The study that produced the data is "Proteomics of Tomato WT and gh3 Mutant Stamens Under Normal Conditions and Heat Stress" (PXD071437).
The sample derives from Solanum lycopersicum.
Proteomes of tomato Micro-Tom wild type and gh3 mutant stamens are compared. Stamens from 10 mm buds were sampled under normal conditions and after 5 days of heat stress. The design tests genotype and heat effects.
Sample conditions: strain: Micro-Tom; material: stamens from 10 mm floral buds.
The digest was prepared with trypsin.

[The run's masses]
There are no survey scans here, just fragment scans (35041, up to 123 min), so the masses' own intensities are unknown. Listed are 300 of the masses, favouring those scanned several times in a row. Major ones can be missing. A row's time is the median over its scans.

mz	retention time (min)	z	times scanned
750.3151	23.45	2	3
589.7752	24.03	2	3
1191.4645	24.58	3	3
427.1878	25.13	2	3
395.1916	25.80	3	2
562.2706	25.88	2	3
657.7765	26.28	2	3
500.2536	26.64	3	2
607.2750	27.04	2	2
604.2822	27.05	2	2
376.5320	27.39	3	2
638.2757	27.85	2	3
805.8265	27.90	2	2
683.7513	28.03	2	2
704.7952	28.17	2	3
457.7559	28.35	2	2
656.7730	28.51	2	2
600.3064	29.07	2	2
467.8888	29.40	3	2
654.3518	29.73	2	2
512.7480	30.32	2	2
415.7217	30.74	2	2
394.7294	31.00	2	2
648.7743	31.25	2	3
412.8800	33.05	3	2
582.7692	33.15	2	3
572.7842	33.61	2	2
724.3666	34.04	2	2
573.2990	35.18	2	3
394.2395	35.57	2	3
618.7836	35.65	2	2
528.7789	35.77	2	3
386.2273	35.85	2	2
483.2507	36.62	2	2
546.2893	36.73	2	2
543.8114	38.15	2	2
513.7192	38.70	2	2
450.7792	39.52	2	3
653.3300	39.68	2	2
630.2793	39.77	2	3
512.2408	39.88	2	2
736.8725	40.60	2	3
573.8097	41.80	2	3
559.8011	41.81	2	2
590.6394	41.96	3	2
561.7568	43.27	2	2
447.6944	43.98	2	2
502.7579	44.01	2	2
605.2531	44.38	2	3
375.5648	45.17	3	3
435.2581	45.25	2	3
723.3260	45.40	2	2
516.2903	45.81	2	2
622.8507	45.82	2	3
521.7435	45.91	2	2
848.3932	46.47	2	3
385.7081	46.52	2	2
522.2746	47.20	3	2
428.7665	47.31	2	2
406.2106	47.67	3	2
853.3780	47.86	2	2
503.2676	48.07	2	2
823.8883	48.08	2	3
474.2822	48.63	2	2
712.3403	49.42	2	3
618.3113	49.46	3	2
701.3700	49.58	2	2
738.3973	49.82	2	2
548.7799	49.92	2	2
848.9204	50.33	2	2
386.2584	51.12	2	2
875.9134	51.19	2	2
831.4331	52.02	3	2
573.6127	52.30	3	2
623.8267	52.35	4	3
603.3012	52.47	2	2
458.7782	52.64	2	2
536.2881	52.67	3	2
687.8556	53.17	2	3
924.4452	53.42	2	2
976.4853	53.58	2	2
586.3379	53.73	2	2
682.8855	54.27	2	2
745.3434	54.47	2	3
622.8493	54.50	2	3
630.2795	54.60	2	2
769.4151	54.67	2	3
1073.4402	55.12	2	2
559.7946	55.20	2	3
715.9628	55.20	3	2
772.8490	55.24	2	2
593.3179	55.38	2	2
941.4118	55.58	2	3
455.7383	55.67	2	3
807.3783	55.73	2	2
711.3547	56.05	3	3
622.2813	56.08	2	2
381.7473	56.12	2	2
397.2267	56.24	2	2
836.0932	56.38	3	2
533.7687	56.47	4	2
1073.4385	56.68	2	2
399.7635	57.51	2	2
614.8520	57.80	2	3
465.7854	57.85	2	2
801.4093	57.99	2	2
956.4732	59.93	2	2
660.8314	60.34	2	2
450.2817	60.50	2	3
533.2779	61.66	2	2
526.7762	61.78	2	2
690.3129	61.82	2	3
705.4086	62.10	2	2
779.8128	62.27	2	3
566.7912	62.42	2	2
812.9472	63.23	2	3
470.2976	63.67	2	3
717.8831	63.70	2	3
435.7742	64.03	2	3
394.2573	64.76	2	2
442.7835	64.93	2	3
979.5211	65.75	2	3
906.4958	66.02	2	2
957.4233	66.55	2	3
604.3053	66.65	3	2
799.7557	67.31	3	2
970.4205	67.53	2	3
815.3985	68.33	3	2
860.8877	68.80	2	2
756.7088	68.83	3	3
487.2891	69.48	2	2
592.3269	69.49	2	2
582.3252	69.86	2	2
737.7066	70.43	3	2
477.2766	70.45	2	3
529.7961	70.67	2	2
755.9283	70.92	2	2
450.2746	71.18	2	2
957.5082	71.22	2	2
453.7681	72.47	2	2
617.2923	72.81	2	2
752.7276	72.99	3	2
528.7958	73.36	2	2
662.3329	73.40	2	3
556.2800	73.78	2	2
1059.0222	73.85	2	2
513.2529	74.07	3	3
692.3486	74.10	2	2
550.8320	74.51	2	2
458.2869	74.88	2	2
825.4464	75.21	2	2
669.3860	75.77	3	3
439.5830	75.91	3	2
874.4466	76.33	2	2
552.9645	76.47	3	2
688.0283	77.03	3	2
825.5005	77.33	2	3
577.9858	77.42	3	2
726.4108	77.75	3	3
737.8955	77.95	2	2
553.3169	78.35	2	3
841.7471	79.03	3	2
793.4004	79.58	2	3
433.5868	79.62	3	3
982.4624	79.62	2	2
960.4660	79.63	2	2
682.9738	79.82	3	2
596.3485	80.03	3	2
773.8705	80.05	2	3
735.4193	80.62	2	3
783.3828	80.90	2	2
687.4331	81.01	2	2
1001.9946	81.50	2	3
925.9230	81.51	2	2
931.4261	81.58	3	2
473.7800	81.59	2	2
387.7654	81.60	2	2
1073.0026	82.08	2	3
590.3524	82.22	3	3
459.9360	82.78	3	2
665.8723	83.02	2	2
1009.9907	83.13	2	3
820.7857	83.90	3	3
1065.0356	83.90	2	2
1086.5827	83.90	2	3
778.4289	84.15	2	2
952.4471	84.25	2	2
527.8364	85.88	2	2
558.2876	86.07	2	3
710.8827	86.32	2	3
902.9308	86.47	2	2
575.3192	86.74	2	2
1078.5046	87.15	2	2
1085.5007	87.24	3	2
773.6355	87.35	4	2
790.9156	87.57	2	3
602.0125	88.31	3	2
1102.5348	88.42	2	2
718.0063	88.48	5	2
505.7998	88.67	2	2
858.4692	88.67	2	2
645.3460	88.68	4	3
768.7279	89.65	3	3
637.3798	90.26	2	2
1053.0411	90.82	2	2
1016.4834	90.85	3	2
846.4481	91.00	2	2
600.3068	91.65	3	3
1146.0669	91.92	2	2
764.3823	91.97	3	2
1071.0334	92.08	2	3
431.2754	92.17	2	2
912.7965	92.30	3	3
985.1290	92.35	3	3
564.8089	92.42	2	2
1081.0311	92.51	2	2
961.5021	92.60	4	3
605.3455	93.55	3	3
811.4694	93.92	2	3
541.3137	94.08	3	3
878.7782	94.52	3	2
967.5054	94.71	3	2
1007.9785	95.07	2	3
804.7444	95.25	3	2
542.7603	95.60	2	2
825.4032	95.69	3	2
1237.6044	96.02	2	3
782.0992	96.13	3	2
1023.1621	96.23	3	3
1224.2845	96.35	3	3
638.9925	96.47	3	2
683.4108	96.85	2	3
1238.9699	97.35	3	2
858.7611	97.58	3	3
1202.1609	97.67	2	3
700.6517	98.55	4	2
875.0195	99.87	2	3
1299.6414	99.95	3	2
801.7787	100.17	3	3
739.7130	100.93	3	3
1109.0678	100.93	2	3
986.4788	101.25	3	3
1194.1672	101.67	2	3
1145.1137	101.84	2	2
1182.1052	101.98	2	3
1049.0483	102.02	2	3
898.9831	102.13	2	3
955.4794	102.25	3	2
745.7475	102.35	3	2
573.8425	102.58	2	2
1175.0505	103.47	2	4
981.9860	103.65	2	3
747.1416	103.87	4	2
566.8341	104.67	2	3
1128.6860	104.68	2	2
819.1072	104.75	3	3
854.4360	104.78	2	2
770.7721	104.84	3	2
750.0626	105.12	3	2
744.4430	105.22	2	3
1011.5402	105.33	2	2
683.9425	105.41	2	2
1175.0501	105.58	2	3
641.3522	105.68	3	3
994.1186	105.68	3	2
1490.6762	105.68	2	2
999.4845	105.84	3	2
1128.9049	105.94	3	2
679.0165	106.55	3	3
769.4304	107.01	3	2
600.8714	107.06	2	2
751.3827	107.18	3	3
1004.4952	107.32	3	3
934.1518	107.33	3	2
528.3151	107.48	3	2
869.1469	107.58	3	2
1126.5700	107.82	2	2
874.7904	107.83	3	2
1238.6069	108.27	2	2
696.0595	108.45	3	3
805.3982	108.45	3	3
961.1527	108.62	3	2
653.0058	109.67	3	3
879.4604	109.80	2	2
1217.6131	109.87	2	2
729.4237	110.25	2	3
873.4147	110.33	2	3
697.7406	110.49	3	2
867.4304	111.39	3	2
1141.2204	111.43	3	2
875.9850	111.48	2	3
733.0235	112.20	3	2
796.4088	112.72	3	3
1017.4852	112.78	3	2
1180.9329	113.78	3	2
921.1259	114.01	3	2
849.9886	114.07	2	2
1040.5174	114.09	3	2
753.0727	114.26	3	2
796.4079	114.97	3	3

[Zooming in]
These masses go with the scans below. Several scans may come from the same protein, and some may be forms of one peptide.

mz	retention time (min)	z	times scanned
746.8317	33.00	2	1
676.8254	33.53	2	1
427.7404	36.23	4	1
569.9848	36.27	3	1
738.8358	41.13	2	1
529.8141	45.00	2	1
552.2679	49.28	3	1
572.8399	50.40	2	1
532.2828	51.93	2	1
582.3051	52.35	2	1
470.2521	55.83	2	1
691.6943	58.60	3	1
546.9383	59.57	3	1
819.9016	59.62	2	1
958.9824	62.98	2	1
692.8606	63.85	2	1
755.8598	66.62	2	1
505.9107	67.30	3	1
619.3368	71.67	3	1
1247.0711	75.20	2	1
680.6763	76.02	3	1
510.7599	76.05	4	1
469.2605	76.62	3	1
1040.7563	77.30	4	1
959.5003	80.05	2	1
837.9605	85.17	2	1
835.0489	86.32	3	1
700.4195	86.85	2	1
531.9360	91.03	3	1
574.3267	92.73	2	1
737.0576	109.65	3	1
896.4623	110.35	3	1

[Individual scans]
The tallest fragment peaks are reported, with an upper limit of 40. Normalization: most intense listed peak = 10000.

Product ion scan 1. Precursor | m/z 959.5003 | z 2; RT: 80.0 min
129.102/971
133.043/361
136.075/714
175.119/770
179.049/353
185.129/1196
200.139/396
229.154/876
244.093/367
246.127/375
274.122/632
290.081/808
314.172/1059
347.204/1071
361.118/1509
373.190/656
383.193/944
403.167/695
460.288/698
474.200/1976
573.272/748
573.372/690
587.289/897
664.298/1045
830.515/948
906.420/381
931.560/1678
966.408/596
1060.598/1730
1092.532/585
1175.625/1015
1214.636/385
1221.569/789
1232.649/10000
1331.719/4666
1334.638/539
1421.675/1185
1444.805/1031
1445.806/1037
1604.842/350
Call: IAEC(cam)LVGDETGSILLTAR
Estimated probability: 0.99
Also possible: none in contention
Source protein: Single-stranded DNA binding protein Ssb-like OB fold domain-containing protein (LOC101260102, A0A3Q7F5K1)
Annotated peaks: 133.04 is imm(C(cam)) | 175.12 is y1 | 185.13 is b2 | 246.13 is internal-C(cam)L-CO | 274.12 is internal-C(cam)L | 290.08 is internal-EC(cam) | 314.17 is b3 | 347.20 is y3 | 361.12 is internal-AEC(cam) | 373.19 is internal-C(cam)LV | 403.17 is internal-EC(cam)L | 460.29 is y4 | 474.20 is b4 | 573.37 is y5 | 587.29 is b5 | 830.52 is y8 | 931.56 is y9 | 1060.60 is y10 | 1175.63 is y11 | 1214.64 is y12-H2O | 1232.65 is y12 | 1331.72 is y13 | 1444.81 is y14 | 1445.81 is y14 isotope | 1604.84 is y15
Probably co-isolated: VGGEGVSIESVEIKLEDC(cam) (2+), giving 179.05 is y1 | 664.30 is y5 | 906.42 is y7 | 1092.53 is y9 | 1221.57 is y10

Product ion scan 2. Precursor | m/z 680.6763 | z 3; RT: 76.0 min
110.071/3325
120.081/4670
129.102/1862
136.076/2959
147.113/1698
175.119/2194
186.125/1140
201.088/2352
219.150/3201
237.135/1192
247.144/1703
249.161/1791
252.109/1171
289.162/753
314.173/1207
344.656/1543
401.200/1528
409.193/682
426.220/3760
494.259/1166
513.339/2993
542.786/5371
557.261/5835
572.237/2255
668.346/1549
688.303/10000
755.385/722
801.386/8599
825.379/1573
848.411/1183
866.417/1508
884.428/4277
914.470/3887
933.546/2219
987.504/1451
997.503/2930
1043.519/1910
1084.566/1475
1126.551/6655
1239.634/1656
Call: FVVHNASELEILMMHNR
Estimated probability: 0.99
Also possible: none in contention
Source protein: 60S ribosomal protein L32 (LOC101254318, A0A3Q7HKB8)
Annotated peaks: 110.07 is imm(H) | 120.08 is imm(F) | 175.12 is y1 | 219.15 is a2 | 237.14 is internal-VH | 247.14 is b2 | 252.11 is internal-HN | 289.16 is y2 | 344.66 is y5++ | 401.20 is y6++ | 409.19 is y3-NH3 | 426.22 is y3 | 557.26 is y4 | 668.35 is b6 | 688.30 is y5 | 755.39 is b7 | 801.39 is y6 | 866.42 is b8-H2O | 884.43 is b8 | 914.47 is y7 | 997.50 is b9 | 1043.52 is y8 | 1126.55 is b10 | 1239.63 is b11

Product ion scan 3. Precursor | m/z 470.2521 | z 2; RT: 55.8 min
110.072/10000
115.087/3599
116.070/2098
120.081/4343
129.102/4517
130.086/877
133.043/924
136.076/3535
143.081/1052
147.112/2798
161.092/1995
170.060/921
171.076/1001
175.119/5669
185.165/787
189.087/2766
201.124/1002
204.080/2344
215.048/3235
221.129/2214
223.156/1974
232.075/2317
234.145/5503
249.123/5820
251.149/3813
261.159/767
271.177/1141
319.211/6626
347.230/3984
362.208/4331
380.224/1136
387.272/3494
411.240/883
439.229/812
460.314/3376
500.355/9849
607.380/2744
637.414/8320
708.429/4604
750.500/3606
Call: AC(cam)TFLLSK
Estimated probability: 0.99
Also possible: none in contention
Source protein: Terpene cyclase/mutase family member (CAS1, B1PLH3)
Annotated peaks: 120.08 is imm(F) | 129.10 is y1-H2O | 130.09 is y1-NH3 | 133.04 is imm(C(cam)) | 147.11 is y1 | 204.08 is a2 | 232.08 is b2 | 234.15 is y2 | 347.23 is y3 | 362.21 is internal-TFL | 460.31 is y4 | 607.38 is y5 | 708.43 is y6

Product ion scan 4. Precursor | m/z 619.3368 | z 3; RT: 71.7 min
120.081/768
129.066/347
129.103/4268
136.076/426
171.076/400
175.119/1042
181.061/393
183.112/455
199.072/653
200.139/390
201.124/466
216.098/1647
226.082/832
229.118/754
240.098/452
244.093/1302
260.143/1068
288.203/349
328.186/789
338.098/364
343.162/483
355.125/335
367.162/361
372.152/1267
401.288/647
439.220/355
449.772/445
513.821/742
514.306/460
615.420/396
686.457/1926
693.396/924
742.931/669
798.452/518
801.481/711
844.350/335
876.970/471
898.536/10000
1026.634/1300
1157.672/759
Call: NEQVDLMKPDATIIIR
Estimated probability: 0.99
Also possible: none in contention
Source protein: Single-stranded DNA binding protein Ssb-like OB fold domain-containing protein (LOC101260102, A0A3Q7F5K1)
Annotated peaks: 175.12 is y1 | 201.12 is internal-DL-CO | 216.10 is a2 | 226.08 is b2-H2O | 229.12 is internal-DL | 244.09 is b2 | 260.14 is internal-MK | 288.20 is y2 | 328.19 is internal-VDL | 343.16 is internal-QVD | 355.13 is b3-NH3 | 372.15 is b3 | 401.29 is y3 | 449.77 is y8++ | 513.82 is y9++ | 615.42 is y5 | 686.46 is y6 | 693.40 is y12++ | 742.93 is y13++ | 798.45 is y14-NH3++ | 801.48 is y7 | 898.54 is y8 | 1026.63 is y9 | 1157.67 is y10

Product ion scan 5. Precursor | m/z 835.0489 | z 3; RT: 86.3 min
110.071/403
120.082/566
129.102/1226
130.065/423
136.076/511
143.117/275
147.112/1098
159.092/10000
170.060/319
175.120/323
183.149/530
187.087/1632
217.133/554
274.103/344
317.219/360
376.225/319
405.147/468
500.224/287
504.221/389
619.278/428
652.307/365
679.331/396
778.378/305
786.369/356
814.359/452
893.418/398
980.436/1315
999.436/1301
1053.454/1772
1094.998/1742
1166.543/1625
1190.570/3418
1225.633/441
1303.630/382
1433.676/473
Call: GAWPFSTADHGWPISDC(cam)TAEGLK
Estimated probability: 0.90
Also possible: none in contention
Source protein: Terpene cyclase/mutase family member (CAS1, B1PLH3)
Annotated peaks: 110.07 is imm(H) | 120.08 is imm(F) | 129.10 is y1-H2O | 147.11 is y1 | 159.09 is imm(W) | 317.22 is y3 | 778.38 is y7 | 980.44 is y9 | 1095.00 is y20++ | 1190.57 is y11 | 1433.68 is y13

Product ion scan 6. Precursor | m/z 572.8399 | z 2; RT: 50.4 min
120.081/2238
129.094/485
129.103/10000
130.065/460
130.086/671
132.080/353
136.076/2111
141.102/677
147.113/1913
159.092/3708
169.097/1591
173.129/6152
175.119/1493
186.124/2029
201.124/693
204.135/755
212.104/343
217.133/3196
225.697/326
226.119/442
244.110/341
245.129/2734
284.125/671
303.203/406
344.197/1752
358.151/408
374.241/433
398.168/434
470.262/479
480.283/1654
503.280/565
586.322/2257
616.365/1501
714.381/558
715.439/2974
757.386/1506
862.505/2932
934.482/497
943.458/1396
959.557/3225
Call: GKPFVLEQVK
Estimated probability: 0.99
Also possible: none in contention
Source protein: Activator of Hsp90 ATPase AHSA1-like N-terminal domain-containing protein (LOC101256232, A0A3Q7IJV9)
Annotated peaks: 120.08 is imm(F) | 129.10 is y1-H2O | 130.09 is y1-NH3 | 147.11 is y1 | 169.10 is b2-NH3 | 186.12 is b2 | 344.20 is internal-PFV | 374.24 is y3 | 470.26 is internal-VLEQ | 480.28 is y8++ | 503.28 is y4 | 586.32 is internal-PFVLE | 616.37 is y5 | 714.38 is internal-PFVLEQ | 715.44 is y6 | 862.51 is y7 | 959.56 is y8

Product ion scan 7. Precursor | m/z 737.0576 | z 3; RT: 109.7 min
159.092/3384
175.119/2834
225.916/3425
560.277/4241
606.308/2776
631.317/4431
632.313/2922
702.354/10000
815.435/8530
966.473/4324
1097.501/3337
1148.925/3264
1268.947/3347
Call: SHVVNTAWAMLALIAAGQAER
Estimated probability: 0.90
Also possible: none in contention
Source protein: Terpene cyclase/mutase family member (CAS1, B1PLH3)
Annotated peaks: 159.09 is imm(W) | 175.12 is y1 | 560.28 is y5 | 631.32 is y6 | 632.31 is b12-H2O++ | 702.35 is y7 | 815.44 is y8 | 966.47 is b9 | 1097.50 is b10

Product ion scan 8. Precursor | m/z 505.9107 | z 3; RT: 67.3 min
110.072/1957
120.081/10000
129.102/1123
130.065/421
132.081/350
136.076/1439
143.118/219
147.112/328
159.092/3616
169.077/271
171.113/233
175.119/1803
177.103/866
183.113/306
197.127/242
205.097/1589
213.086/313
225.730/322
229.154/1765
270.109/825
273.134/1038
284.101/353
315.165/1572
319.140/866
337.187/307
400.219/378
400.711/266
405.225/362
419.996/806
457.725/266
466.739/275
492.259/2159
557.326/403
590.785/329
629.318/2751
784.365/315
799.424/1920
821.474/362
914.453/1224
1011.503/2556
Call: FGNWPDGIHSMVR
Estimated probability: 0.99
Also possible: none in contention
Source protein: Activator of Hsp90 ATPase AHSA1-like N-terminal domain-containing protein (LOC101256232, A0A3Q7IJV9)
Annotated peaks: 110.07 is imm(H) | 120.08 is imm(F) | 143.12 is internal-GI-CO | 159.09 is imm(W) | 171.11 is internal-GI | 175.12 is y1 | 177.10 is a2 | 205.10 is b2 | 213.09 is internal-PD | 270.11 is internal-PDG | 315.17 is y5++ | 319.14 is b3 | 400.22 is y7++ | 405.23 is y3 | 457.73 is y8++ | 492.26 is y4 | 590.79 is y10-NH3++ | 629.32 is y5 | 799.42 is y7 | 914.45 is y8 | 1011.50 is y9

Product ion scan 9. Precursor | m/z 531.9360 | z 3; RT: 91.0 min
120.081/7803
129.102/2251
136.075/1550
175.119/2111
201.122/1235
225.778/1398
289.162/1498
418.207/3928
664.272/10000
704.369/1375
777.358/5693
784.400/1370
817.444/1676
Call: AKDLFEILMDENR
Estimated probability: 0.99
Also possible: none in contention
Source protein: Activator of Hsp90 ATPase AHSA1-like N-terminal domain-containing protein (LOC101256232, A0A3Q7IJV9)
Annotated peaks: 120.08 is imm(F) | 175.12 is y1 | 289.16 is y2 | 418.21 is y3 | 664.27 is y5 | 704.37 is b6 | 777.36 is y6 | 817.44 is b7

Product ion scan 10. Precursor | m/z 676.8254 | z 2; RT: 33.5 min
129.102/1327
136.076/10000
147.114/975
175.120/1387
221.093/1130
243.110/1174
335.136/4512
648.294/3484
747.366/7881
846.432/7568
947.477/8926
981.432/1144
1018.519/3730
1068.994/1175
Call: YGNATVVENTER
Estimated probability: 0.99
Also possible: none in contention
Source protein: Activator of Hsp90 ATPase AHSA1-like N-terminal domain-containing protein (LOC101256232, A0A3Q7IJV9)
Annotated peaks: 136.08 is imm(Y) | 175.12 is y1 | 221.09 is b2 | 243.11 is internal-GNA | 335.14 is b3 | 648.29 is y5 | 747.37 is y6 | 846.43 is y7 | 947.48 is y8 | 1018.52 is y9

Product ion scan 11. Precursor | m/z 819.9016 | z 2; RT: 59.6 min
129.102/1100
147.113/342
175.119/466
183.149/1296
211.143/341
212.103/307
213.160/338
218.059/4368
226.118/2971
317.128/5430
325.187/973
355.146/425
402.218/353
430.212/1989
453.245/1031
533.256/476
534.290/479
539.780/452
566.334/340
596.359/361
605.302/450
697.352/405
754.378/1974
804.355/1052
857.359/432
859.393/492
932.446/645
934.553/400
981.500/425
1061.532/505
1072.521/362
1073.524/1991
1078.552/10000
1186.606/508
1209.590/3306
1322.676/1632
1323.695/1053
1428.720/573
Call: GC(cam)VLMPNIGYGSDKK
Estimated probability: 0.99
Also possible: none in contention
Source protein: 60S ribosomal protein L32 (LOC101254318, A0A3Q7HKB8)
Annotated peaks: 129.10 is y1-H2O | 147.11 is y1 | 212.10 is internal-PN | 213.16 is internal-VL | 218.06 is b2 | 317.13 is b3 | 325.19 is internal-PNI | 402.22 is a4 | 430.21 is b4 | 534.29 is y5 | 539.78 is y10++ | 605.30 is y11++ | 697.35 is y6 | 754.38 is y7 | 981.50 is y9 | 1061.53 is y10-NH3 | 1078.55 is y10 | 1209.59 is y11 | 1322.68 is y12

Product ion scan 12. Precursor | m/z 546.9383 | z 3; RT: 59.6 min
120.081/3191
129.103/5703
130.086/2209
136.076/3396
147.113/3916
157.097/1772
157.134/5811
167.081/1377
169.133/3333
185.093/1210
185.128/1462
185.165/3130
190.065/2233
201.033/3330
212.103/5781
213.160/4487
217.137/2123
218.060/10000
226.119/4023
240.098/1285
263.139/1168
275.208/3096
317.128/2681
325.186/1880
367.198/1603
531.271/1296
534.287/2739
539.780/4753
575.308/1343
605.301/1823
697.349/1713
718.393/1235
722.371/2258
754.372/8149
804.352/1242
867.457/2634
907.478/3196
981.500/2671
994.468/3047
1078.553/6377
The same neutral mass as scan 11, in a different charge state and at about the same time. Shared peaks include scan 11's y1, y5, y6, y7, y9, y10, y10++ and y11++.
Call: GC(cam)VLMPNIGYGSDKK
Estimated probability: 0.99
Also possible: none in contention
Source protein: 60S ribosomal protein L32 (LOC101254318, A0A3Q7HKB8)
Annotated peaks: 129.10 is y1-H2O | 130.09 is y1-NH3 | 136.08 is imm(Y) | 147.11 is y1 | 185.17 is internal-VL-CO | 190.07 is a2 | 212.10 is internal-PN | 213.16 is internal-VL | 218.06 is b2 | 275.21 is y2 | 317.13 is b3 | 325.19 is internal-PNI | 531.27 is y10-NH3++ | 534.29 is y5 | 539.78 is y10++ | 605.30 is y11++ | 697.35 is y6 | 754.37 is y7 | 867.46 is y8 | 981.50 is y9 | 1078.55 is y10

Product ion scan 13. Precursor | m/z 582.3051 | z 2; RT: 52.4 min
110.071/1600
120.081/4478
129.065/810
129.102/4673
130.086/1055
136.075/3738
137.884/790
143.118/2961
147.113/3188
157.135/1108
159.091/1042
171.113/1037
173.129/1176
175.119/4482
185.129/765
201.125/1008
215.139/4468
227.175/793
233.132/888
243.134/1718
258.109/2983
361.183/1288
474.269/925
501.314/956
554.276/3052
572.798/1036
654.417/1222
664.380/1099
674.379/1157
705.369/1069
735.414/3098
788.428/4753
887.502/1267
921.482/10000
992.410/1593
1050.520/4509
Call: LEGEAYVNIR
Estimated probability: 0.99
Also possible: none in contention
Source protein: Activator of Hsp90 ATPase AHSA1-like N-terminal domain-containing protein (LOC101256232, A0A3Q7IJV9)
Annotated peaks: 136.08 is imm(Y) | 175.12 is y1 | 215.14 is a2 | 243.13 is b2 | 258.11 is internal-GEA | 501.31 is y4 | 664.38 is y5 | 735.41 is y6 | 921.48 is y8 | 1050.52 is y9

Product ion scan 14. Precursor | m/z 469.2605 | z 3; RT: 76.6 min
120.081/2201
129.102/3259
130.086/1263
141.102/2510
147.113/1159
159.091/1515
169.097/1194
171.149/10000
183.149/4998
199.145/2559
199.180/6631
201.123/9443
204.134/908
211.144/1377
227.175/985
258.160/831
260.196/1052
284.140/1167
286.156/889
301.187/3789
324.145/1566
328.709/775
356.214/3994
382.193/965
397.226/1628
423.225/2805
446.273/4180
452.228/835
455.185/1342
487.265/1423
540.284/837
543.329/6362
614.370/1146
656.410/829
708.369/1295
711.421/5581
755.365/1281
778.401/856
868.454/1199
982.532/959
Call: VVEPILMHWPGK
Estimated probability: 0.99
Also possible: none in contention
Source protein: Terpene cyclase/mutase family member (CAS1, B1PLH3)
Annotated peaks: 129.10 is y1-H2O | 130.09 is y1-NH3 | 147.11 is y1 | 159.09 is imm(W) | 171.15 is a2 | 199.15 is b2 | 204.13 is y2 | 301.19 is y3 | 382.19 is internal-LMH | 455.19 is internal-MHW | 487.27 is y4 | 755.37 is y6 | 868.45 is y7

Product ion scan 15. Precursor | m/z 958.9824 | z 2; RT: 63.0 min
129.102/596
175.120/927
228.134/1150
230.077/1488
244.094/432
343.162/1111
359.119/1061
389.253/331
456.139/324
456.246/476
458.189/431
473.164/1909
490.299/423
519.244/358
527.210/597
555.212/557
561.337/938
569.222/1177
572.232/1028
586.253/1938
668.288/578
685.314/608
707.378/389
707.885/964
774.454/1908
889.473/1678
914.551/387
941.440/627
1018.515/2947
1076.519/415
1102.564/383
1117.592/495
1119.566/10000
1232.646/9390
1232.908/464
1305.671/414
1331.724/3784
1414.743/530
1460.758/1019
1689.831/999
Call: INDNEVITEDNVATTLR
Estimated probability: 0.99
Also possible: none in contention
Source protein: Terpene cyclase/mutase family member (CAS1, B1PLH3)
Annotated peaks: 175.12 is y1 | 228.13 is b2 | 230.08 is internal-ND | 244.09 is internal-NE | 343.16 is b3 | 359.12 is internal-DNE | 389.25 is y3 | 456.25 is internal-NEVI | 458.19 is internal-DNEV | 473.16 is internal-NDNE | 490.30 is y4 | 561.34 is y5 | 569.22 is b5-NH3 | 586.25 is b5 | 668.29 is b6-NH3 | 685.31 is b6 | 774.45 is y7 | 889.47 is y8 | 1018.52 is y9 | 1119.57 is y10 | 1232.65 is y11 | 1331.72 is y12 | 1460.76 is y13 | 1689.83 is y15

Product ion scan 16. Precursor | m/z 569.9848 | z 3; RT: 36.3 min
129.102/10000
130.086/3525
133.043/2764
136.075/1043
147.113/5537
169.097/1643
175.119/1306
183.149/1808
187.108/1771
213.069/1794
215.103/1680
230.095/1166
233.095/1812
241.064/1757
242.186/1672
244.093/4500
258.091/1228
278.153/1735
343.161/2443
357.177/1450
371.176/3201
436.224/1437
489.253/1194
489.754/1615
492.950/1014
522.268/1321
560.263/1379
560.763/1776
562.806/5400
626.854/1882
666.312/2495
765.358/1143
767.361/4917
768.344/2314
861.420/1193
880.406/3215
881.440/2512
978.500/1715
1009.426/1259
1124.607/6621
Call: VDQLKPGTTGHNLTVK
Estimated probability: 0.90
Also possible: none in contention
Source protein: Single-stranded DNA binding protein Ssb-like OB fold domain-containing protein (LOC101260102, A0A3Q7F5K1)
Annotated peaks: 129.10 is y1-H2O | 130.09 is y1-NH3 | 147.11 is y1 | 187.11 is a2 | 215.10 is b2 | 343.16 is b3 | 357.18 is internal-DQL | 562.81 is y11++ | 626.85 is y12++ | 1124.61 is y11

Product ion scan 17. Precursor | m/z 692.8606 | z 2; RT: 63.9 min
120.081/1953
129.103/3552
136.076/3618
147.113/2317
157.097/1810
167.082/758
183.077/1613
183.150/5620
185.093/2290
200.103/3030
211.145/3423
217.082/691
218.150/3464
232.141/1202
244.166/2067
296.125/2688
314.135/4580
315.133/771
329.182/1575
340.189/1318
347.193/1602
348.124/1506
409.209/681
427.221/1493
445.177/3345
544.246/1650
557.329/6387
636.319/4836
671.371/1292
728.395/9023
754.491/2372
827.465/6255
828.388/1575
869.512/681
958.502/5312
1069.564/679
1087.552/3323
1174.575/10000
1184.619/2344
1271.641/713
Call: LPSEMVGNPLEAK
Estimated probability: 0.99
Also possible: none in contention
Source protein: Terpene cyclase/mutase family member (CAS1, B1PLH3)
Annotated peaks: 129.10 is y1-H2O | 147.11 is y1 | 157.10 is internal-VG | 167.08 is internal-PS-H2O | 183.15 is a2 | 185.09 is internal-PS | 211.15 is b2 | 217.08 is internal-SE | 218.15 is y2 | 296.13 is internal-PSE-H2O | 314.14 is internal-PSE | 329.18 is y3-H2O | 340.19 is internal-PLE | 347.19 is y3 | 348.12 is internal-SEM | 409.21 is b4-H2O | 427.22 is b4 | 445.18 is internal-PSEM | 544.25 is internal-PSEMV | 557.33 is y5 | 636.32 is y12++ | 671.37 is y6 | 728.40 is y7 | 827.47 is y8 | 828.39 is b8 | 958.50 is y9 | 1087.55 is y10 | 1174.58 is y11 | 1271.64 is y12

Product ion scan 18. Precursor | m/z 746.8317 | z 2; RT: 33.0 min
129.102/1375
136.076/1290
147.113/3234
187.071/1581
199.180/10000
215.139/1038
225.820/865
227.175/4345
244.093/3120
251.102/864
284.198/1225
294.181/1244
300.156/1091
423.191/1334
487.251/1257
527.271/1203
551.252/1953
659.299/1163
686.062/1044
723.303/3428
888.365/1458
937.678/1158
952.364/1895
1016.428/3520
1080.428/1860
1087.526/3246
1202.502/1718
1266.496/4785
Call: LLGEGANDGDGAM(ox)EK
Estimated probability: 0.99
Also possible: none in contention
Source protein: Terpene cyclase/mutase family member (CAS1, B1PLH3)
Annotated peaks: 129.10 is y1-H2O | 147.11 is y1 | 187.07 is internal-GE | 199.18 is a2 | 227.18 is b2 | 244.09 is internal-GEG | 284.20 is b3 | 300.16 is internal-LGE | 423.19 is y3 | 487.25 is y5-CH4SO | 551.25 is y5 | 659.30 is y7-CH4SO | 723.30 is y7 | 888.37 is y9-CH4SO | 952.36 is y9 | 1016.43 is y11-CH4SO | 1080.43 is y11 | 1202.50 is y13-CH4SO | 1266.50 is y13

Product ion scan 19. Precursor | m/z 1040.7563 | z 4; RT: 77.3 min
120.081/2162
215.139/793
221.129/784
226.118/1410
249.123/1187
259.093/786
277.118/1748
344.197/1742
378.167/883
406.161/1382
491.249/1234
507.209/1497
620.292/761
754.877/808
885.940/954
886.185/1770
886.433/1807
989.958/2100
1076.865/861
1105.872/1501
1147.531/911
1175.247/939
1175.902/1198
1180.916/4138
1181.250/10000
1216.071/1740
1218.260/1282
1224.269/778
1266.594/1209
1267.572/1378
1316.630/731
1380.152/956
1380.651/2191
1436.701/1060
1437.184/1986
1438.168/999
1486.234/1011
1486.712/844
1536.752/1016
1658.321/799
Call: ITFEEPQSGVTVINLTHTDVPEEDRYGNATVVENTER
Estimated probability: 0.90
Also possible: none in contention
Source protein: Activator of Hsp90 ATPase AHSA1-like N-terminal domain-containing protein (LOC101256232, A0A3Q7IJV9)
Annotated peaks: 120.08 is imm(F) | 215.14 is b2 | 221.13 is internal-TF-CO | 226.12 is internal-PQ | 249.12 is internal-TF | 259.09 is internal-EE | 277.12 is internal-FE | 344.20 is b3-H2O | 378.17 is internal-TFE | 406.16 is internal-FEE | 491.25 is b4 | 507.21 is internal-TFEE | 620.29 is b5 | 754.88 is y13++ | 989.96 is y17++ | 1076.87 is y29+++ | 1105.87 is y30+++ | 1147.53 is y20++ | 1180.92 is y32+++ | 1181.25 is y32+++ isotope | 1216.07 is y21++ | 1266.59 is y22++ | 1380.15 is y24++ | 1380.65 is y24++ isotope | 1436.70 is y25++ | 1486.23 is b26++ | 1536.75 is y27++ | 1658.32 is y30++

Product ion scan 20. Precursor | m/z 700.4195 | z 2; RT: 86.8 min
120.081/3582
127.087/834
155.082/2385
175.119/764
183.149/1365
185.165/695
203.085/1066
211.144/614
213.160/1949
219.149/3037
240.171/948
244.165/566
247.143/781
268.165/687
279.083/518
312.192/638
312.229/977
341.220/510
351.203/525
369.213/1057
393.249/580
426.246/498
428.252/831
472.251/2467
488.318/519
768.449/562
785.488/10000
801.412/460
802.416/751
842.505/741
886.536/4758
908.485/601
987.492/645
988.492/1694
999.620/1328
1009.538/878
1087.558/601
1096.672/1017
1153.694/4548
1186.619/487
Call: FVGPITPTVLSLR
Estimated probability: 0.99
Also possible: none in contention
Source protein: Terpene cyclase/mutase family member (CAS1, B1PLH3)
Annotated peaks: 120.08 is imm(F) | 127.09 is internal-GP-CO | 155.08 is internal-GP | 175.12 is y1 | 183.15 is internal-PI-CO | 185.17 is internal-VL-CO | 211.14 is internal-PI | 213.16 is internal-VL | 219.15 is a2 | 247.14 is b2 | 268.17 is internal-GPI | 312.19 is internal-PIT | 369.21 is internal-GPIT | 393.25 is y7++ | 488.32 is y4 | 785.49 is y7 | 886.54 is y8 | 999.62 is y9 | 1096.67 is y10 | 1153.69 is y11

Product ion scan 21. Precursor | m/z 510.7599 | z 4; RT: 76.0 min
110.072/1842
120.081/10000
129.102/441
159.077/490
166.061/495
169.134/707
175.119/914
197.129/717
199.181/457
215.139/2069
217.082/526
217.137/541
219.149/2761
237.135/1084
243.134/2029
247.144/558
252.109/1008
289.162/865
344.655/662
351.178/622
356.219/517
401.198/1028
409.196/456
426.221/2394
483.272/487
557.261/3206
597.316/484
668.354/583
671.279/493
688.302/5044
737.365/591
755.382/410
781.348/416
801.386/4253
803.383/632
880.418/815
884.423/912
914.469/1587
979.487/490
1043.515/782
The same neutral mass as scan 2, in a different charge state and at about the same time. The peaks in common include that scan's y3, y4, y5, y5++, y6, y6++, y7 and y8.
Call: FVVHNASELEILMMHNR
Estimated probability: 0.99
Also possible: none in contention
Source protein: 60S ribosomal protein L32 (LOC101254318, A0A3Q7HKB8)
Annotated peaks: 110.07 is imm(H) | 120.08 is imm(F) | 159.08 is internal-AS | 175.12 is y1 | 215.14 is internal-EL-CO | 217.08 is internal-SE | 219.15 is a2 | 237.14 is internal-VH | 243.13 is internal-EL | 247.14 is b2 | 252.11 is internal-HN | 289.16 is y2 | 344.66 is y5++ | 351.18 is internal-VHN | 356.22 is internal-LEI | 401.20 is y6++ | 409.20 is y3-NH3 | 426.22 is y3 | 483.27 is b4 | 557.26 is y4 | 597.32 is b5 | 668.35 is b6 | 671.28 is y5-NH3 | 688.30 is y5 | 755.38 is b7 | 801.39 is y6 | 884.42 is b8 | 914.47 is y7 | 1043.52 is y8

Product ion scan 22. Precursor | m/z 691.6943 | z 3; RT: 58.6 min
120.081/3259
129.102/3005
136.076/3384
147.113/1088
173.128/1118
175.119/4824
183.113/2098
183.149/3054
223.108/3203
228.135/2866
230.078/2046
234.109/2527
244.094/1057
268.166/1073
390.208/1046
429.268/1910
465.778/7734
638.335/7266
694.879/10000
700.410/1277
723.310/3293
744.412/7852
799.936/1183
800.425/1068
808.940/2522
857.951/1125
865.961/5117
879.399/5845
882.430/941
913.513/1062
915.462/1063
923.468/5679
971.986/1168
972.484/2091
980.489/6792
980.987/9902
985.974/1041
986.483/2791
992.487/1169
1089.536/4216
Call: INDNEVITEDNVATTLRR
Estimated probability: 0.90
Also possible: none in contention
Source protein: Terpene cyclase/mutase family member (CAS1, B1PLH3)
Annotated peaks: 175.12 is y1 | 228.14 is b2 | 230.08 is internal-ND | 244.09 is internal-NE | 465.78 is y8++ | 638.34 is y11++ | 694.88 is y12++ | 700.41 is y6-NH3 | 744.41 is y13++ | 799.94 is y14-H2O++ | 800.43 is y14-NH3++ | 808.94 is y14++ | 865.96 is y15++ | 923.47 is y16++ | 971.99 is y17-NH3++ | 972.48 is y17-NH3++ isotope | 980.49 is y17++ | 980.99 is y17++ isotope
Probably co-isolated: ALHGGNFQGTPIGVSMDNTR (3+), giving 390.21 is y3 | 723.31 is y6 | 879.40 is y8 | 992.49 is y9 | 1089.54 is y10

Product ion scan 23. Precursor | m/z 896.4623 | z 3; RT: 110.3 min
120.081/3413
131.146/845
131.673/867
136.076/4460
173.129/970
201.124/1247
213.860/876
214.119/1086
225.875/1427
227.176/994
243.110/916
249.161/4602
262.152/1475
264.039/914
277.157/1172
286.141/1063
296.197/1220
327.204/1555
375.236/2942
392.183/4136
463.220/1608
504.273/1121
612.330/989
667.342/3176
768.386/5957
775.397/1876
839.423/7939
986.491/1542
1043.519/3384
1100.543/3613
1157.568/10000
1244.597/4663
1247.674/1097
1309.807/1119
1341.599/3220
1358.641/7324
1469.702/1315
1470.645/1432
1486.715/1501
Call: LYDAVNVLLSLQNSGGGFATYELSR
Estimated probability: 0.99
Also possible: none in contention
Source protein: Terpene cyclase/mutase family member (CAS1, B1PLH3)
Annotated peaks: 120.08 is imm(F) | 136.08 is imm(Y) | 173.13 is internal-LS-CO | 201.12 is internal-LS | 214.12 is internal-VN | 227.18 is internal-LL | 243.11 is internal-QN | 249.16 is a2 | 262.15 is y2 | 277.16 is b2 | 286.14 is internal-DAV | 327.20 is internal-NVL | 375.24 is y3 | 392.18 is b3 | 463.22 is b4 | 504.27 is y4 | 667.34 is y5 | 768.39 is y6 | 775.40 is b7 | 839.42 is y7 | 986.49 is y8 | 1043.52 is y9 | 1100.54 is y10 | 1157.57 is y11 | 1244.60 is y12 | 1341.60 is y13-NH3 | 1358.64 is y13 | 1486.72 is y14

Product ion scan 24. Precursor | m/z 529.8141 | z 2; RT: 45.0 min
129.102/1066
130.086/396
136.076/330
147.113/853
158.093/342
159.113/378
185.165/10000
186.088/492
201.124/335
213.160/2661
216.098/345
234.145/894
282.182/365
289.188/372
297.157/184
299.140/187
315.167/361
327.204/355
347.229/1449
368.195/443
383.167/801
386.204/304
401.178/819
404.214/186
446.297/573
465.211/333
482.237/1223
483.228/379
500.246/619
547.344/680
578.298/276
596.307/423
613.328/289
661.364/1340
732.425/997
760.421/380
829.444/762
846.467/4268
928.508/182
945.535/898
Call: IVNANTVLSK
Estimated probability: 0.99
Also possible: none in contention
Source protein: Single-stranded DNA binding protein Ssb-like OB fold domain-containing protein (LOC101260102, A0A3Q7F5K1)
Annotated peaks: 129.10 is y1-H2O | 130.09 is y1-NH3 | 147.11 is y1 | 158.09 is internal-NA-CO | 185.17 is a2 | 186.09 is internal-NA | 201.12 is internal-TV | 213.16 is b2 | 216.10 is internal-NT | 234.15 is y2 | 297.16 is internal-NTV-H2O | 315.17 is internal-NTV | 327.20 is b3 | 347.23 is y3 | 386.20 is internal-ANTV | 401.18 is internal-NANT | 446.30 is y4 | 547.34 is y5 | 596.31 is b6-NH3 | 613.33 is b6 | 732.43 is y7 | 829.44 is y8-NH3 | 846.47 is y8 | 928.51 is y9-NH3 | 945.54 is y9

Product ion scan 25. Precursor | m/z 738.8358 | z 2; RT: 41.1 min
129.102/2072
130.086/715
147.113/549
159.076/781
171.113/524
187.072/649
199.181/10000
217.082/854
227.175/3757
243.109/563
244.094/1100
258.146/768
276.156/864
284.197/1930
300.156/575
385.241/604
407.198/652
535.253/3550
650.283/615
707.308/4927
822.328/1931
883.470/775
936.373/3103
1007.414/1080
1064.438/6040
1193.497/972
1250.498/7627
Relative to scan 18, this peptide measures about 15.99 Da lighter. Shared peaks include that scan's b2, b3 and y1. Moved by the same mass: scan 18's y3 to 407.20, y5 to 535.25, y7 to 707.31, y9 to 936.37, y11 to 1064.44.
Call: LLGEGANDGDGAMEK
Estimated probability: 0.99
Also possible: none in contention
Source protein: Terpene cyclase/mutase family member (CAS1, B1PLH3)
Annotated peaks: 129.10 is y1-H2O | 130.09 is y1-NH3 | 147.11 is y1 | 159.08 is internal-GE-CO | 171.11 is internal-LG | 187.07 is internal-GE | 199.18 is a2 | 227.18 is b2 | 243.11 is internal-GAN | 244.09 is internal-GEG | 258.15 is y2-H2O | 276.16 is y2 | 284.20 is b3 | 300.16 is internal-LGE | 407.20 is y3 | 535.25 is y5 | 650.28 is y6 | 707.31 is y7 | 822.33 is y8 | 936.37 is y9 | 1007.41 is y10 | 1064.44 is y11 | 1193.50 is y12 | 1250.50 is y13

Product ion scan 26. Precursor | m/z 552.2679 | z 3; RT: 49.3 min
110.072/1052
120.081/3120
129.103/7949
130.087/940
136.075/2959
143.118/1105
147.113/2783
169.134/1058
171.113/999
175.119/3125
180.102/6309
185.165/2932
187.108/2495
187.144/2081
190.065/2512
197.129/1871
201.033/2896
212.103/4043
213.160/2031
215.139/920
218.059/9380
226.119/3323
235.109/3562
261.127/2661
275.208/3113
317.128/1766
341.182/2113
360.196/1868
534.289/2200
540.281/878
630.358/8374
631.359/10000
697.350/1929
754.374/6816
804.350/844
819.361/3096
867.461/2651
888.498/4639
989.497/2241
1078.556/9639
Compared with scan 12, this peptide measures about 15.99 Da heavier. Recurring here: that scan's b3, y1, y2, y5, y6, y7, y8 and y10.
Call: GC(cam)VLM(ox)PNIGYGSDKK
Estimated probability: 0.99
Also possible: none in contention
Source protein: 60S ribosomal protein L32 (LOC101254318, A0A3Q7HKB8)
Annotated peaks: 129.10 is y1-H2O | 130.09 is y1-NH3 | 136.08 is imm(Y) | 147.11 is y1 | 187.11 is y3-NH3++ | 190.07 is a2 | 218.06 is b2 | 275.21 is y2 | 317.13 is b3 | 360.20 is internal-VLM(ox) | 534.29 is y5 | 697.35 is y6 | 754.37 is y7 | 867.46 is y8 | 1078.56 is y10

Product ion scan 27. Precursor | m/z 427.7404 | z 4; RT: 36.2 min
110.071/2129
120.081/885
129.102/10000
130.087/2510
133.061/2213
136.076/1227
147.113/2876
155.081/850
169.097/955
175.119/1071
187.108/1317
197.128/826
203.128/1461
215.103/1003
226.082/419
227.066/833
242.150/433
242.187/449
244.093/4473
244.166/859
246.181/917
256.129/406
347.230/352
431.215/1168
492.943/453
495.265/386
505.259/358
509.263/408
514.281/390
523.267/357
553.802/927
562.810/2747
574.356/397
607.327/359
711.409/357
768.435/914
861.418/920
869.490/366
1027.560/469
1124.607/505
The same neutral mass as scan 16, at another charge and at about the same time. The peaks in common include that scan's b2, y1, y11 and y11++.
Call: VDQLKPGTTGHNLTVK
Estimated probability: 0.99
Also possible: none in contention
Source protein: Single-stranded DNA binding protein Ssb-like OB fold domain-containing protein (LOC101260102, A0A3Q7F5K1)
Annotated peaks: 110.07 is imm(H) | 129.10 is y1-H2O | 130.09 is y1-NH3 | 147.11 is y1 | 187.11 is a2 | 215.10 is b2 | 246.18 is y2 | 256.13 is internal-PGT | 347.23 is y3 | 514.28 is y10++ | 553.80 is y11-H2O++ | 562.81 is y11++ | 574.36 is y5 | 711.41 is y6 | 768.44 is y7 | 869.49 is y8 | 1027.56 is y10 | 1124.61 is y11

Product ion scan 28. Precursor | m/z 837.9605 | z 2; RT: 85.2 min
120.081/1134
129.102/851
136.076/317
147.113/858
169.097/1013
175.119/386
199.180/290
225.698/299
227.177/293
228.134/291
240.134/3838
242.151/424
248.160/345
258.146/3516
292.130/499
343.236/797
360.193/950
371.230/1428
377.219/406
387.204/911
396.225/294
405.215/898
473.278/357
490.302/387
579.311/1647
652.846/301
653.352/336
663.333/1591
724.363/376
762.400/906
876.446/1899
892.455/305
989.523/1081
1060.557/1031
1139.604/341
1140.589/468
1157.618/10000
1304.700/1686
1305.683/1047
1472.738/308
Call: not identified

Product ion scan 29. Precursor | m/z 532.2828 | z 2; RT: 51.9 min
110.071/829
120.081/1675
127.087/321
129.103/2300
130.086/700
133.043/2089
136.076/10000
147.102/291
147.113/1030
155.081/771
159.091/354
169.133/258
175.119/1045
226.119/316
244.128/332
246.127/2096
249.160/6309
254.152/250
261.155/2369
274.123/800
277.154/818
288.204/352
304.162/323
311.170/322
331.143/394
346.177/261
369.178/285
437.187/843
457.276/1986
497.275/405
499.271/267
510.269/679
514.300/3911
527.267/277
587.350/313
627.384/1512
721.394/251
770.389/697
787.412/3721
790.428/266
Call: YIC(cam)IGPVNK
Estimated probability: 0.99
Also possible: none in contention
Source protein: Terpene cyclase/mutase family member (CAS1, B1PLH3)
Annotated peaks: 127.09 is internal-GP-CO | 129.10 is y1-H2O | 130.09 is y1-NH3 | 133.04 is imm(C(cam)) | 136.08 is imm(Y) | 147.11 is y1 | 155.08 is internal-GP | 244.13 is y2-NH3 | 246.13 is internal-IC(cam)-CO | 249.16 is a2 | 254.15 is internal-GPV | 261.16 is y2 | 274.12 is internal-IC(cam) | 277.15 is b2 | 311.17 is internal-PVN | 331.14 is internal-C(cam)IG | 437.19 is b3 | 457.28 is y4 | 497.28 is y5-NH3 | 514.30 is y5 | 627.38 is y6 | 770.39 is y7-NH3 | 787.41 is y7

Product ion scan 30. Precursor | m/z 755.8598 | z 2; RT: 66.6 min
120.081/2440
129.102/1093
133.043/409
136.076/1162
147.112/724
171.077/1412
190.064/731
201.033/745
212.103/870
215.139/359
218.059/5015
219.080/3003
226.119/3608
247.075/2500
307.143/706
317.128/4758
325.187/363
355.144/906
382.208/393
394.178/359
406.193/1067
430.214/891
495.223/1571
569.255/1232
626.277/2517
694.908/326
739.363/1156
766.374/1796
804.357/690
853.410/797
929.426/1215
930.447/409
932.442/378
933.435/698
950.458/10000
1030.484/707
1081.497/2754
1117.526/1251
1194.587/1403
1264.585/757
Compared with scan 11, the neutral mass is about 128.08 Da lighter. Recurring here: that scan's b2, b3, b4 and y1. Shifted by that mass: that scan's y6 to 569.26 (y5 here), y9 to 853.41 (y8 here), y10 to 950.46 (y9 here), y11 to 1081.50 (y10 here), y12 to 1194.59 (y11 here).
Call: GC(cam)VLMPNIGYGSDK
Estimated probability: 0.90
Also possible: none in contention
Source protein: 60S ribosomal protein L32 (LOC101254318, A0A3Q7HKB8)
Annotated peaks: 129.10 is y1-H2O | 133.04 is imm(C(cam)) | 136.08 is imm(Y) | 147.11 is y1 | 190.06 is a2 | 212.10 is internal-PN | 218.06 is b2 | 317.13 is b3 | 325.19 is internal-PNI | 382.21 is internal-PNIG | 406.19 is y4 | 430.21 is b4 | 569.26 is y5 | 626.28 is y6 | 739.36 is y7 | 853.41 is y8 | 932.44 is y9-H2O | 933.44 is y9-NH3 | 950.46 is y9 | 1081.50 is y10 | 1194.59 is y11
Probably co-isolated: DMFSTYGTITSC(cam)K (2+), giving 247.08 is b2 | 307.14 is y2 | 394.18 is y3 | 495.22 is y4 | 766.37 is y7 | 1030.48 is y9 | 1117.53 is y10 | 1264.59 is y11

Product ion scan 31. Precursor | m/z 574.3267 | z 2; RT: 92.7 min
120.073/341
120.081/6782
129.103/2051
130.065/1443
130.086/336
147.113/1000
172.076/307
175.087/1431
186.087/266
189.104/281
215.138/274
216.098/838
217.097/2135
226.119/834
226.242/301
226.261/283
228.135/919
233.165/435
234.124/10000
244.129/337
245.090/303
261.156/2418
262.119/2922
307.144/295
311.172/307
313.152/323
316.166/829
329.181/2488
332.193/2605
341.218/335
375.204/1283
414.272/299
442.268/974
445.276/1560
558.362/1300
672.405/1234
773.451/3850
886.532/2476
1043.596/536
Call: NFLTNLLANK
Estimated probability: 0.99
Also possible: none in contention
Source protein: Activator of Hsp90 ATPase AHSA1-like N-terminal domain-containing protein (LOC101256232, A0A3Q7IJV9)
Annotated peaks: 120.08 is imm(F) | 129.10 is y1-H2O | 130.09 is y1-NH3 | 147.11 is y1 | 186.09 is internal-AN | 215.14 is internal-LT | 216.10 is internal-TN | 228.14 is internal-NL | 234.12 is a2 | 244.13 is y2-NH3 | 245.09 is b2-NH3 | 261.16 is y2 | 262.12 is b2 | 311.17 is internal-LTN-H2O | 329.18 is internal-LTN | 332.19 is y3 | 341.22 is internal-NLL | 375.20 is b3 | 442.27 is internal-LTNL | 445.28 is y4 | 558.36 is y5 | 672.41 is y6 | 773.45 is y7 | 886.53 is y8

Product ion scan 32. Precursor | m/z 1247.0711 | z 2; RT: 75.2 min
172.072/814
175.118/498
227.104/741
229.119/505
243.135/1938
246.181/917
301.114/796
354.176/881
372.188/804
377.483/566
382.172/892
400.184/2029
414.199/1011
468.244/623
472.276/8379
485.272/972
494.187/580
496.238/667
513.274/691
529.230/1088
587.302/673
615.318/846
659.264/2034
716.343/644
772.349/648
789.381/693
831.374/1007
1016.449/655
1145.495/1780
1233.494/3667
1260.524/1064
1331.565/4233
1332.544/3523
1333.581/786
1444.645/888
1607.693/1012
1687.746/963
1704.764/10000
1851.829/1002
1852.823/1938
Call: IEGNVEFPYIADENADEDPEVK
Estimated probability: 0.99
Also possible: none in contention
Source protein: Activator of Hsp90 ATPase AHSA1-like N-terminal domain-containing protein (LOC101256232, A0A3Q7IJV9)
Annotated peaks: 172.07 is internal-GN | 227.10 is internal-PE | 229.12 is internal-VE | 243.14 is b2 | 246.18 is y2 | 301.11 is internal-EGN | 400.18 is internal-EGNV | 414.20 is b4 | 472.28 is y4 | 485.27 is a5 | 496.24 is b5-NH3 | 513.27 is b5 | 587.30 is y5 | 716.34 is y6 | 772.35 is b7-NH3 | 789.38 is b7 | 831.37 is y7 | 1016.45 is y9 | 1145.50 is y10 | 1260.52 is y11 | 1331.57 is y12 | 1444.65 is y13 | 1607.69 is y14 | 1687.75 is y15-NH3 | 1704.76 is y15 | 1851.83 is y16 | 1852.82 is y16 isotope

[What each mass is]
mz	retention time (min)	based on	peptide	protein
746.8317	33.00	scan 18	LLGEGANDGDGAM(ox)EK	CAS1
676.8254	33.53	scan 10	YGNATVVENTER	Activator of Hsp90 ATPase AHSA1-like N-terminal domain-containing protein (A0A3Q7IJV9)
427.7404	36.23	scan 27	VDQLKPGTTGHNLTVK	Single-stranded DNA binding protein Ssb-like OB fold domain-containing protein (A0A3Q7F5K1)
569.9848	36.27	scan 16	VDQLKPGTTGHNLTVK	Single-stranded DNA binding protein Ssb-like OB fold domain-containing protein (A0A3Q7F5K1)
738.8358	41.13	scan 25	LLGEGANDGDGAMEK	CAS1
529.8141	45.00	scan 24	IVNANTVLSK	Single-stranded DNA binding protein Ssb-like OB fold domain-containing protein (A0A3Q7F5K1)
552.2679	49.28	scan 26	GC(cam)VLM(ox)PNIGYGSDKK	60S ribosomal protein L32 (A0A3Q7HKB8)
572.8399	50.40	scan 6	GKPFVLEQVK	Activator of Hsp90 ATPase AHSA1-like N-terminal domain-containing protein (A0A3Q7IJV9)
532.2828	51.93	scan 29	YIC(cam)IGPVNK	CAS1
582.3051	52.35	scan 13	LEGEAYVNIR	Activator of Hsp90 ATPase AHSA1-like N-terminal domain-containing protein (A0A3Q7IJV9)
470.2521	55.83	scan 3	AC(cam)TFLLSK	CAS1
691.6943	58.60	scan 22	INDNEVITEDNVATTLRR	CAS1
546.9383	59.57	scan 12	GC(cam)VLMPNIGYGSDKK	60S ribosomal protein L32 (A0A3Q7HKB8)
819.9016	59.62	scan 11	GC(cam)VLMPNIGYGSDKK	60S ribosomal protein L32 (A0A3Q7HKB8)
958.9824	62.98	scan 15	INDNEVITEDNVATTLR	CAS1
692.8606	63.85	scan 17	LPSEMVGNPLEAK	CAS1
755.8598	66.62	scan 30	GC(cam)VLMPNIGYGSDK	60S ribosomal protein L32 (A0A3Q7HKB8)
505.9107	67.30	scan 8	FGNWPDGIHSMVR	Activator of Hsp90 ATPase AHSA1-like N-terminal domain-containing protein (A0A3Q7IJV9)
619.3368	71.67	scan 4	NEQVDLMKPDATIIIR	Single-stranded DNA binding protein Ssb-like OB fold domain-containing protein (A0A3Q7F5K1)
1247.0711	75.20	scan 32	IEGNVEFPYIADENADEDPEVK	Activator of Hsp90 ATPase AHSA1-like N-terminal domain-containing protein (A0A3Q7IJV9)
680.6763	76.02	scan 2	FVVHNASELEILMMHNR	60S ribosomal protein L32 (A0A3Q7HKB8)
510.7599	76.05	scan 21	FVVHNASELEILMMHNR	60S ribosomal protein L32 (A0A3Q7HKB8)
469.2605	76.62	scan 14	VVEPILMHWPGK	CAS1
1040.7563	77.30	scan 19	ITFEEPQSGVTVINLTHTDVPEEDRYGNATVVENTER	Activator of Hsp90 ATPase AHSA1-like N-terminal domain-containing protein (A0A3Q7IJV9)
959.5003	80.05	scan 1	IAEC(cam)LVGDETGSILLTAR	Single-stranded DNA binding protein Ssb-like OB fold domain-containing protein (A0A3Q7F5K1)
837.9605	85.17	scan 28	unknown	-
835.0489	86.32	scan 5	GAWPFSTADHGWPISDC(cam)TAEGLK	CAS1
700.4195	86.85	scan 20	FVGPITPTVLSLR	CAS1
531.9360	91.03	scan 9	AKDLFEILMDENR	Activator of Hsp90 ATPase AHSA1-like N-terminal domain-containing protein (A0A3Q7IJV9)
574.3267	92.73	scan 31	NFLTNLLANK	Activator of Hsp90 ATPase AHSA1-like N-terminal domain-containing protein (A0A3Q7IJV9)
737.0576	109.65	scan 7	SHVVNTAWAMLALIAAGQAER	CAS1
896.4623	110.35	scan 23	LYDAVNVLLSLQNSGGGFATYELSR	CAS1

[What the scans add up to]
- Scans 1, 4, 16, 24 and 27: 4 peptides of Single-stranded DNA binding protein Ssb-like OB fold domain-containing protein (LOC101260102, A0A3Q7F5K1). These scans cover residues 32-57 and 77-110 of its 159 residues.
- Scans 2, 11, 12, 21, 26 and 30: 3 peptides of 60S ribosomal protein L32 (LOC101254318, A0A3Q7HKB8). These scans cover residues 49-63 and 75-91 of its 133 residues.
- Scans 3, 5, 7, 14, 15, 17, 18, 20, 22, 23, 25 and 29: 11 peptides of Terpene cyclase/mutase family member (CAS1, B1PLH3). These scans cover residues 82-99, 186-200, 273-285, 328-339, 362-370, 468-490, 498-510, 512-536, 641-648 and 675-695 of its 757 residues.
- Scans 6, 8, 9, 10, 13, 19, 31 and 32: 8 peptides of Activator of Hsp90 ATPase AHSA1-like N-terminal domain-containing protein (LOC101256232, A0A3Q7IJV9). These scans cover residues 38-47, 66-75, 106-127, 148-157, 227-239 and 284-333 of its 351 residues.